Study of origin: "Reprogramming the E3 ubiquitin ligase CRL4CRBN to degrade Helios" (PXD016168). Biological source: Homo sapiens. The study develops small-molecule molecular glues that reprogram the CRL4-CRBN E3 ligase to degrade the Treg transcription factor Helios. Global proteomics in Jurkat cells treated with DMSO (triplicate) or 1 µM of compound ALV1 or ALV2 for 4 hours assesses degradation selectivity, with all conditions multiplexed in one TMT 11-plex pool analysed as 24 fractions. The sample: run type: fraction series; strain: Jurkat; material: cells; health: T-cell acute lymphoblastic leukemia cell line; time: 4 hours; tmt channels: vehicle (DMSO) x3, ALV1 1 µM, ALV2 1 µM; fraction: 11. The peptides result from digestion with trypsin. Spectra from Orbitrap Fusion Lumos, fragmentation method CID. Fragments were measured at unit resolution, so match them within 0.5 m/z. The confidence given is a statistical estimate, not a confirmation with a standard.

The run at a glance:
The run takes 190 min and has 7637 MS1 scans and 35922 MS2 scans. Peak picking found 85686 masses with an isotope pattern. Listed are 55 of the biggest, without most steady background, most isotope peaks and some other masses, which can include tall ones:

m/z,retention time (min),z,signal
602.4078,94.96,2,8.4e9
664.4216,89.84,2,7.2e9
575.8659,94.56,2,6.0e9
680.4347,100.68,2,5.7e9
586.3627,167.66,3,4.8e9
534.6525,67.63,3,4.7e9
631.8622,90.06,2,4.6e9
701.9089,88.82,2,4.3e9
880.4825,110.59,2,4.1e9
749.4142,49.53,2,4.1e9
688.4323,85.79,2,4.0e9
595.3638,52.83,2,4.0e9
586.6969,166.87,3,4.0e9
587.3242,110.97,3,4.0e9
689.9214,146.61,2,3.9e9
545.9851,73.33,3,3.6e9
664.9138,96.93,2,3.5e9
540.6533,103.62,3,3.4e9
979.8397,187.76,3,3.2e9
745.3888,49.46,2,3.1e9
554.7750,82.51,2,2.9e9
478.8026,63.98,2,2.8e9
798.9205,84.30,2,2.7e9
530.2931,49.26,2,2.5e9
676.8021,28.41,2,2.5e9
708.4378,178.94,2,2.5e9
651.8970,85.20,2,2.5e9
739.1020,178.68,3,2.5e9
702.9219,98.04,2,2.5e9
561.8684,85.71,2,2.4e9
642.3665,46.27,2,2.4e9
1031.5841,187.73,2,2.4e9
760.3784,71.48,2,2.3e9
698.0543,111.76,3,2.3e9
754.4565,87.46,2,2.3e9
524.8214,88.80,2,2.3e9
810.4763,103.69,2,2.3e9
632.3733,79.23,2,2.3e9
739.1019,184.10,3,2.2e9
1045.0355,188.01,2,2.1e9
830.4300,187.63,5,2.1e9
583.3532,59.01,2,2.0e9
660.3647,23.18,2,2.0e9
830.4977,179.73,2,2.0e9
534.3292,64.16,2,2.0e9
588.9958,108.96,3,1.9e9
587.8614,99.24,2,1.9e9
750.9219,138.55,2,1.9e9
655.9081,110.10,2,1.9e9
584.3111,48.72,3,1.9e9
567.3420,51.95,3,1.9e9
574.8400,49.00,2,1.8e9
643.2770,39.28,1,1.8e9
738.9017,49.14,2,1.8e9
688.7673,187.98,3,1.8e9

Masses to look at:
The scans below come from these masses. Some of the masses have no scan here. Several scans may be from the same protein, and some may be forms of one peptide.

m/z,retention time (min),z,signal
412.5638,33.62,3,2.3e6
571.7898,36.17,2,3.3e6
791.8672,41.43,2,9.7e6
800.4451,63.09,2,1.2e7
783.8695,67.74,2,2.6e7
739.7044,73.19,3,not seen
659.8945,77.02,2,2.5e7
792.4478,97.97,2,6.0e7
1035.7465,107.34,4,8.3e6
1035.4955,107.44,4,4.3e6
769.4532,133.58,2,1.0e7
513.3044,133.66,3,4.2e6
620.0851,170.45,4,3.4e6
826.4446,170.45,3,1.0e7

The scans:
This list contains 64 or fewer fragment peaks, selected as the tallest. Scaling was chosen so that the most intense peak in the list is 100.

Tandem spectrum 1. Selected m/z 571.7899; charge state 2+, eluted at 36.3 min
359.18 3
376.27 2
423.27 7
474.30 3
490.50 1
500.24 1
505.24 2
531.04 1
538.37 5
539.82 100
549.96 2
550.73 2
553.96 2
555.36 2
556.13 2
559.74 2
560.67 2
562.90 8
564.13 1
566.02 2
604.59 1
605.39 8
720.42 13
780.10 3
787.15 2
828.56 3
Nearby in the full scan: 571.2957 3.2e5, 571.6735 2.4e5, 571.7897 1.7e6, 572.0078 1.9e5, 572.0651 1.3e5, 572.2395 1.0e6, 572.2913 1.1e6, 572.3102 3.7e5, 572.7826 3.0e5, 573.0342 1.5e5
Assigned peaks: y3 423.27, y4 538.37, b3 605.39, b4 720.42, precursor-H2O²⁺ 562.90
Rank 1: [TMT6plex]-FIDDTM[Oxidation]R (0.99)
Source protein: 1-phosphatidylinositol 4,5-bisphosphate phosphodiesterase gamma-2 (PLCG2, P16885)

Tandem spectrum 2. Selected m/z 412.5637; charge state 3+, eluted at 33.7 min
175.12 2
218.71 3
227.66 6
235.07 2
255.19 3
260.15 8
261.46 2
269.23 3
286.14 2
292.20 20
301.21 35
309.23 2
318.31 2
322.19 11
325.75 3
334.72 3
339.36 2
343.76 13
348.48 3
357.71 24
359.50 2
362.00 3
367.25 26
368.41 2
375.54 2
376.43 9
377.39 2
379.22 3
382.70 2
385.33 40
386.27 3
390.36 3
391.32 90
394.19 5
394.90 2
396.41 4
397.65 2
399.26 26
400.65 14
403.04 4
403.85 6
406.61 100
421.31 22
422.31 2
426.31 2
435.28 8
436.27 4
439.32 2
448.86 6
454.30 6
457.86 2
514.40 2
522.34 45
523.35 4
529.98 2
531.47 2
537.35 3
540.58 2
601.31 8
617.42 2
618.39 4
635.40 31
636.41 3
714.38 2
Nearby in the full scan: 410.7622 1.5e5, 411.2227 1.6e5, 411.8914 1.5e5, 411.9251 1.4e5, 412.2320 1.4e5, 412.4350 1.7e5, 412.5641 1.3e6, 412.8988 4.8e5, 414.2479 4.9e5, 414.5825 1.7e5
Assigned peaks: y1 175.12, y2 322.19, y3 421.31, y4 522.34, y5 635.40, y7²⁺ 435.28, b1 367.25, b2 454.30, b2²⁺ 227.66, b3 601.31, b3²⁺ 301.21, b4 714.38, b4²⁺ 357.71, y5-NH3 618.39, b3-H2O²⁺ 292.20, b5-H2O²⁺ 399.26, precursor-H2O³⁺ 406.61, b1 iso1 368.41, y3 iso1 422.31, y4 iso1 523.35, y5 iso1 636.41
Rank 1: [TMT6plex]-HSM[Oxidation]LTVFR (0.99)
Source protein: 1-acyl-sn-glycerol-3-phosphate acyltransferase alpha (AGPAT1, Q99943)

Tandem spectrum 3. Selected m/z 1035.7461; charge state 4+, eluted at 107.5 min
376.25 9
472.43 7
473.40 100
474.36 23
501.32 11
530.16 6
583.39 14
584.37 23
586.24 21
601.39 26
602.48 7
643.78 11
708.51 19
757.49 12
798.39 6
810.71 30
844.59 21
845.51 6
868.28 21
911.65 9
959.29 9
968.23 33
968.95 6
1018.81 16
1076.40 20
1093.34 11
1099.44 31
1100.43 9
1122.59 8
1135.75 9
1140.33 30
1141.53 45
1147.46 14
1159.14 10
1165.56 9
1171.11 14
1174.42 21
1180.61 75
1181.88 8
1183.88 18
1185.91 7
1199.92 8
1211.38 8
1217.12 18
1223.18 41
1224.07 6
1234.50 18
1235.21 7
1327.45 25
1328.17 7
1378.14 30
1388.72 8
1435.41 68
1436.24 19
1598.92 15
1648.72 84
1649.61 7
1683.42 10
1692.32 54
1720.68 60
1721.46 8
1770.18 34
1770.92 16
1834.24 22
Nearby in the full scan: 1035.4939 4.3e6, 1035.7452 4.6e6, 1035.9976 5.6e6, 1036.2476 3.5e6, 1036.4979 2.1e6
Assigned peaks: y1 376.25, y2 473.40, y3 601.39, y5 757.49, y6 844.59, y7²⁺ 472.43, b6²⁺ 501.32, b9²⁺ 643.78, b10²⁺ 708.51, b12²⁺ 810.71, b13²⁺ 868.28, b14²⁺ 911.65, b15²⁺ 968.23, b16²⁺ 1018.81, b17²⁺ 1076.40, b18²⁺ 1140.33, b20²⁺ 1234.50, b23²⁺ 1378.14, b24²⁺ 1435.41, b28²⁺ 1648.72, b29²⁺ 1692.32, b30²⁺ 1720.68, b31²⁺ 1770.18, b32²⁺ 1834.24, y3-H2O 583.39, y3-NH3 584.37, b29-H2O²⁺ 1683.42, y2 iso1 474.36, y3 iso1 602.48, y6 iso1 845.51
Rank 1: [TMT6plex]-RTEEQQGLDEGFDSLTDQ[Deamidated]STGETDPDDVSGVQPK[TMT6plex] (0.65); alternatively [TMT6plex]-RTEEQ[Deamidated]QGLDEGFDSLTDQSTGETDPDDVSGVQPK[TMT6plex] (0.10); alternatively [TMT6plex]-RTEEQQ[Deamidated]GLDEGFDSLTDQSTGETDPDDVSGVQPK[TMT6plex] (0.10); alternatively [TMT6plex]-RTEEQQGLDEGFDSLTDQSTGETDPDDVSGVQPK[TMT6plex] via the M+1 peak (0.10)
Source protein: Zinc finger protein 654 (ZNF654, Q8IZM8)

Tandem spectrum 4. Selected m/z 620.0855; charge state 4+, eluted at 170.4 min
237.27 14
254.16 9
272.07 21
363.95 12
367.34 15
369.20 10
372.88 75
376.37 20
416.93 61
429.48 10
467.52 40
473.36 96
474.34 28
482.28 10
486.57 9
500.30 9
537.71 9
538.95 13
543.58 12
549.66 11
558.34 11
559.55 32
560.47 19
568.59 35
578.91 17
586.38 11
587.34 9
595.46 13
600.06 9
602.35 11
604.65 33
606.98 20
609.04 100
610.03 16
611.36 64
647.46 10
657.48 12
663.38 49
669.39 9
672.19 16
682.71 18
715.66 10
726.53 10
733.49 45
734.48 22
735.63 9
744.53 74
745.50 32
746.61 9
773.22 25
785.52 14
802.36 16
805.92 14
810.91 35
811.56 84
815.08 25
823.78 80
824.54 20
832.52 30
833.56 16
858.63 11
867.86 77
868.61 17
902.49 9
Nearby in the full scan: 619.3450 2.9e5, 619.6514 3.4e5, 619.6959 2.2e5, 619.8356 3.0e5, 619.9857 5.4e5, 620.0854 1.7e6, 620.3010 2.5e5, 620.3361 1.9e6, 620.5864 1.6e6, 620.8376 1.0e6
Assigned peaks: y1 376.37, y2 473.36, y3 560.47, y4 647.46, y5 744.53, y5²⁺ 372.88, y6²⁺ 429.48, y10²⁺ 672.19, y11²⁺ 715.66, y12²⁺ 773.22, y13²⁺ 823.78, b3 586.38, b4 733.49, b5 832.52, b10²⁺ 682.71, b12²⁺ 810.91, b13²⁺ 867.86, y5-H2O 726.53, b9-H2O²⁺ 609.04, b13-H2O²⁺ 858.63, y2 iso1 474.34, b4 iso1 734.48, y5 iso1 745.50, b5 iso1 833.56
Rank 1: [TMT6plex]-ELNFVTDSVEQELPSSPK[TMT6plex] (0.99)
Source protein: Centrosomal protein of 76 kDa (CEP76, Q8TAP6)

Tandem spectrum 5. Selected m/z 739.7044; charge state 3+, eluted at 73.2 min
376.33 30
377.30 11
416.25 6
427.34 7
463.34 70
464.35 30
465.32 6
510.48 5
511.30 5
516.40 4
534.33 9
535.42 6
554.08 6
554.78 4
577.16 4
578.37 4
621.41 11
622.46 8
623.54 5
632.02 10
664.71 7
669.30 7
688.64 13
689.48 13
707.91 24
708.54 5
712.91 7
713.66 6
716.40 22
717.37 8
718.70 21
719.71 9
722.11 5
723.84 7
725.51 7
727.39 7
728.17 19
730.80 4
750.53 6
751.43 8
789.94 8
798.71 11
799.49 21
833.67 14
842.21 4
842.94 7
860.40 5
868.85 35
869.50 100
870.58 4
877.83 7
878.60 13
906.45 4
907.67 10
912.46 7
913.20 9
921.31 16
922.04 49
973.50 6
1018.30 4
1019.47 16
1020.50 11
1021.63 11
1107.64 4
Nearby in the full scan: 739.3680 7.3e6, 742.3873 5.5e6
Assigned peaks: y1 376.33, y2 463.34, y3 534.33, y4 621.41, y5 750.53, b2 416.25, b7 906.45, b8 1019.47, b8²⁺ 510.48, b13²⁺ 798.71, b16²⁺ 921.31, y3-H2O 516.40, y2 iso1 464.35, b8 iso1 1020.50
Rank 1: [TMT6plex]-SVSC[Carbamidomethyl]DGALSSC[Carbamidomethyl]IESASK[TMT6plex] via the M+1 peak (0.99)
Source protein: Rho GTPase-activating protein 11A (ARHGAP11A, Q6P4F7)

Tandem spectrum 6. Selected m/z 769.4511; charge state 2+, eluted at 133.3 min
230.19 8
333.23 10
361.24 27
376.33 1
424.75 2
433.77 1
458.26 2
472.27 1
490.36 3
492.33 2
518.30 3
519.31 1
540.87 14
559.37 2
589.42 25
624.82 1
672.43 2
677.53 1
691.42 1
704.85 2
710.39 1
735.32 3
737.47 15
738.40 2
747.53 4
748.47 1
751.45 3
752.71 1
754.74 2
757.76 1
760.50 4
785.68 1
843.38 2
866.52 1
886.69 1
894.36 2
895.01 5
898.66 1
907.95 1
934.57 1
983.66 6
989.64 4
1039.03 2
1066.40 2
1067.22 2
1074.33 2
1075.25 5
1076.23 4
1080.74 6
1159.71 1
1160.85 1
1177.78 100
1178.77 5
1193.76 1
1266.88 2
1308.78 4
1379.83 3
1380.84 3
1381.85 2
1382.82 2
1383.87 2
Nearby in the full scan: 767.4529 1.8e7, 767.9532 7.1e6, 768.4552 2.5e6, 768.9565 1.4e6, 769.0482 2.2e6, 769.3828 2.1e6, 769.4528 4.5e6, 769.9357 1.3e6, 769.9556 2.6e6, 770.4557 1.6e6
Assigned peaks: y6 672.43, y9 983.66, y9²⁺ 492.33, y10 1080.74, y10²⁺ 540.87, y11 1177.78, y11²⁺ 589.42, b1 361.24, b5-H2O 735.32, a1 333.23, precursor-H2O²⁺ 760.50, y11 iso1 1178.77
Rank 1: [TMT6plex]-MPPPTILSTVPR (0.99)
Source protein: INO80 complex subunit E (INO80E, Q8NBZ0)

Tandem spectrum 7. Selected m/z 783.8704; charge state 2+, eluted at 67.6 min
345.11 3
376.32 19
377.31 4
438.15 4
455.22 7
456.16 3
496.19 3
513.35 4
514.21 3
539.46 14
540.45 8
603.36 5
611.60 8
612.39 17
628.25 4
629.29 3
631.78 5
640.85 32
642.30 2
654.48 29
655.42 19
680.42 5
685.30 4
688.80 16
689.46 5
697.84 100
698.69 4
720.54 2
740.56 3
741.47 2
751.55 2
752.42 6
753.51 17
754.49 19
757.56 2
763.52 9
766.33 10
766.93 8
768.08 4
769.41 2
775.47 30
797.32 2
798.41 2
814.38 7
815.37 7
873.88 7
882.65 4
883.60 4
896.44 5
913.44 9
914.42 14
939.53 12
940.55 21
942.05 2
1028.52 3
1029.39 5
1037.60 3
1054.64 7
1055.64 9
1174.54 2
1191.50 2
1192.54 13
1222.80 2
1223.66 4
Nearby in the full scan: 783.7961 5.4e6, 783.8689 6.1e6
Assigned peaks: y1 376.32, y2 539.46, y3 654.48, y4 753.51, y5 882.65, y6 939.53, y7 1054.64, y9 1222.80, b3 345.11, b5 513.35, b6 628.25, b7 685.30, b8 814.38, b9 913.44, b10 1028.52, b11 1191.50, y7-NH3 1037.60, b5-NH3 496.19, b8-NH3 797.32, b9-NH3 896.44, b11-NH3 1174.54, y1 iso1 377.31
Rank 1: [Acetyl]-MNGPADGEVDYK[TMT6plex] (0.99)
Source protein: INO80 complex subunit E (INO80E, Q8NBZ0)

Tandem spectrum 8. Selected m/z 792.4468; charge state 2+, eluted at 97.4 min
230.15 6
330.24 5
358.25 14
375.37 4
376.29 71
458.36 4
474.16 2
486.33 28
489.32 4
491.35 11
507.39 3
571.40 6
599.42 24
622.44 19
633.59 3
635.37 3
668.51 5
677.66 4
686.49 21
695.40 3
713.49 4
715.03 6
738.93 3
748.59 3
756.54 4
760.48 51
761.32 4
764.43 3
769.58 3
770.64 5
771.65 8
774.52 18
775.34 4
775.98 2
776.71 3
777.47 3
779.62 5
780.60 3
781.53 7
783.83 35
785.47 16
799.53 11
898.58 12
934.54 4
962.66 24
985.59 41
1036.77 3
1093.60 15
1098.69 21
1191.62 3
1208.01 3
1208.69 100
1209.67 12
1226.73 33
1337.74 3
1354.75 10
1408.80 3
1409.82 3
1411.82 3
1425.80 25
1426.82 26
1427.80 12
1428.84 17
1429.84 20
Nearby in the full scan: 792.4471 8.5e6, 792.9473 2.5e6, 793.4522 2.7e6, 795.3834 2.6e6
Assigned peaks: y1 376.29, y2 491.35, y3 622.44, y4 785.47, y5 898.58, y6 985.59, y7 1098.69, y8 1226.73, b1 358.25, b2 486.33, b3 599.42, b4 686.49, b5 799.53, b6 962.66, b7 1093.60, b8 1208.69, b4-H2O 668.51, b5-H2O 781.53, b8-NH3 1191.62, a1 330.24, a2 458.36, a3 571.40, a5 771.65, precursor-H2O²⁺ 783.83
Rank 1: [TMT6plex]-QQLSLYMDK[TMT6plex] (0.99)
Source protein: Gamma-taxilin (TXLNG, Q9NUQ3)

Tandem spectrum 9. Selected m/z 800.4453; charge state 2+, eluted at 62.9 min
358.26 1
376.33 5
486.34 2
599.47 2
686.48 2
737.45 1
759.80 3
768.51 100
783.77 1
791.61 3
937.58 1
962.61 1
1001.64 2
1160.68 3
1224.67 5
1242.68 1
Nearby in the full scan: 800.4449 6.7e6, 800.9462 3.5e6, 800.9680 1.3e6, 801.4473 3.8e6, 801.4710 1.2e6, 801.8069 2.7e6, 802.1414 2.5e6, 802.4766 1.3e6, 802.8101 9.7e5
Against scan 8, this peptide measures about 16.00 Da heavier. Recurring here: that scan's b2, b3, b4, b6 and y1.
Assigned peaks: y1 376.33, b2 486.34, b3 599.47, b4 686.48, b6 962.61, precursor-H2O²⁺ 791.61
Rank 1: [TMT6plex]-QQLSLYM[Oxidation]DK[TMT6plex] (0.90)
Source protein: Gamma-taxilin (TXLNG, Q9NUQ3)

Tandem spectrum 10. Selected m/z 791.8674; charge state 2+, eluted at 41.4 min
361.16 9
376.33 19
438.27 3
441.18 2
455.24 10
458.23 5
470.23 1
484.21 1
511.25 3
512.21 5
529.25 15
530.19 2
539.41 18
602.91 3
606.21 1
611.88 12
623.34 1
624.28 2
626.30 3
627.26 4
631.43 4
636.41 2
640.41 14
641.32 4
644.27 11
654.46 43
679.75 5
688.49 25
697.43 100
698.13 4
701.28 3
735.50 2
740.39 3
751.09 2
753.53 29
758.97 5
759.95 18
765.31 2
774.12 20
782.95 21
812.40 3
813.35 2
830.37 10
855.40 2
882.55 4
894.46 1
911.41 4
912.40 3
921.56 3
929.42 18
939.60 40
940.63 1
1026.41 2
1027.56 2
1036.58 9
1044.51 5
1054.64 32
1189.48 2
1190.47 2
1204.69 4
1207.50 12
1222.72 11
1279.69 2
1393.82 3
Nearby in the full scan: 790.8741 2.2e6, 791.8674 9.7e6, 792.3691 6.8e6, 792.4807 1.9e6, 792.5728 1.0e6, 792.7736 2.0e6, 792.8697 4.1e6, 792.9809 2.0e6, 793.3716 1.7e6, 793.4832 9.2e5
Relative to scan 7, the neutral mass is about 15.99 Da heavier. Recurring here: that scan's y1, y2, y3, y4, y5, y6, y7 and y9. Shifted by that mass: scan 7's b3 to 361.16, b5 to 529.25, b6 to 644.27, b7 to 701.28, b8 to 830.37.
Assigned peaks: y1 376.33, y2 539.41, y3 654.46, y4 753.53, y5 882.55, y6 939.60, y7 1054.64, y9 1222.72, y9²⁺ 611.88, y10 1279.69, y10²⁺ 640.41, y11 1393.82, y11²⁺ 697.43, b3 361.16, b4 458.23, b5 529.25, b6 644.27, b7 701.28, b8 830.37, b9 929.42, b10 1044.51, b11 1207.50, y3-H2O 636.41, y4-H2O 735.50, y6-H2O 921.56, y7-H2O 1036.58, y9-H2O 1204.69, y9-H2O²⁺ 602.91, y10-H2O²⁺ 631.43, y11-H2O²⁺ 688.49, b4-NH3 441.18, b5-H2O 511.25, b5-NH3 512.21, b6-H2O 626.30, b6-NH3 627.26, b8-H2O 812.40, b9-H2O 911.41, b10-H2O 1026.41, b11-H2O 1189.48, precursor-H2O²⁺ 782.95, b5 iso1 530.19, y6 iso1 940.63
Rank 1: [Acetyl]-M[Oxidation]NGPADGEVDYK[TMT6plex] (0.99)
Source protein: INO80 complex subunit E (INO80E, Q8NBZ0)

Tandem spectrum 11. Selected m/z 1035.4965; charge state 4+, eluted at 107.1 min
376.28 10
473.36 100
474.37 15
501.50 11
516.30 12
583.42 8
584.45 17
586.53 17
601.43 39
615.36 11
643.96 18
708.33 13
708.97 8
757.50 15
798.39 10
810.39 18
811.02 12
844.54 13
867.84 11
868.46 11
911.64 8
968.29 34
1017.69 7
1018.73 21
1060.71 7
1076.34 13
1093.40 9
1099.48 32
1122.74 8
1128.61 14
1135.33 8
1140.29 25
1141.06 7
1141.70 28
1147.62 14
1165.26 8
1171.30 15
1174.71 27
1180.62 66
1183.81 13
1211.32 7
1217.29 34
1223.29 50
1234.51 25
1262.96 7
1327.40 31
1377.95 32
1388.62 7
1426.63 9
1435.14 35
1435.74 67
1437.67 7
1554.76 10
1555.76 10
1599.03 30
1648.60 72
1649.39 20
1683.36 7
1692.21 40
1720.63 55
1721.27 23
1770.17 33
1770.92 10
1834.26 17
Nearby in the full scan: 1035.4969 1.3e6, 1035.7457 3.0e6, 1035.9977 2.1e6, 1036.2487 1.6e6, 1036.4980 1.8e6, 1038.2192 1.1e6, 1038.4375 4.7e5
Assigned peaks: y1 376.28, y2 473.36, y3 601.43, y5 757.50, y6 844.54, b6²⁺ 501.50, b8²⁺ 586.53, b9²⁺ 643.96, b10²⁺ 708.33, b12²⁺ 810.39, b13²⁺ 867.84, b14²⁺ 911.64, b15²⁺ 968.29, b16²⁺ 1018.73, b17²⁺ 1076.34, b18²⁺ 1140.29, b19²⁺ 1183.81, b20²⁺ 1234.51, b21²⁺ 1262.96, b22²⁺ 1327.40, b23²⁺ 1377.95, b24²⁺ 1435.14, b27²⁺ 1599.03, b28²⁺ 1648.60, b29²⁺ 1692.21, b30²⁺ 1720.63, b31²⁺ 1770.17, b32²⁺ 1834.26, y3-H2O 583.42, y3-NH3 584.45, b19-H2O²⁺ 1174.71, y2 iso1 474.37
Rank 1: [TMT6plex]-RTEEQQGLDEGFDSLTDQSTGETDPDDVSGVQPK[TMT6plex] (0.99)
Source protein: Zinc finger protein 654 (ZNF654, Q8IZM8)

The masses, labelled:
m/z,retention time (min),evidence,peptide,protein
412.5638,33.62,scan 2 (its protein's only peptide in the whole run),[TMT6plex]-HSM[Oxidation]LTVFR,AGPAT1 (rests on one peptide)
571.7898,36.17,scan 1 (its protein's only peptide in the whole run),[TMT6plex]-FIDDTM[Oxidation]R,PLCG2 (rests on one peptide)
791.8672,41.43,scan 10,[Acetyl]-M[Oxidation]NGPADGEVDYK[TMT6plex],INO80E
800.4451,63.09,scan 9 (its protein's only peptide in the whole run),[TMT6plex]-QQLSLYM[Oxidation]DK[TMT6plex],TXLNG (rests on one peptide)
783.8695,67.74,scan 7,[Acetyl]-MNGPADGEVDYK[TMT6plex],INO80E
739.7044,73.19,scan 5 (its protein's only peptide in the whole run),[TMT6plex]-SVSC[Carbamidomethyl]DGALSSC[Carbamidomethyl]IESASK[TMT6plex] via the M+1 peak,ARHGAP11A (rests on one peptide)
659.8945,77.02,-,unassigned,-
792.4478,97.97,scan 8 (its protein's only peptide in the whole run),[TMT6plex]-QQLSLYMDK[TMT6plex],TXLNG (rests on one peptide)
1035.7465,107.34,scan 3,[TMT6plex]-RTEEQQGLDEGFDSLTDQ[Deamidated]STGETDPDDVSGVQPK[TMT6plex] (uncertain),ZNF654
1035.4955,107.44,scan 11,[TMT6plex]-RTEEQQGLDEGFDSLTDQSTGETDPDDVSGVQPK[TMT6plex],ZNF654
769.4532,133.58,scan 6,[TMT6plex]-MPPPTILSTVPR,INO80E
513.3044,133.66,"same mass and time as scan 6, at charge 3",[TMT6plex]-MPPPTILSTVPR,INO80E
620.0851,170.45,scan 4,[TMT6plex]-ELNFVTDSVEQELPSSPK[TMT6plex],CEP76
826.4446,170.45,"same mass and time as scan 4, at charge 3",[TMT6plex]-ELNFVTDSVEQELPSSPK[TMT6plex],CEP76

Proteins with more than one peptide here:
- Scans 6, 7 and 10: 2 peptides of INO80 complex subunit E (INO80E, Q8NBZ0). These scans cover residues 1-12 and 208-219 of its 244 residues.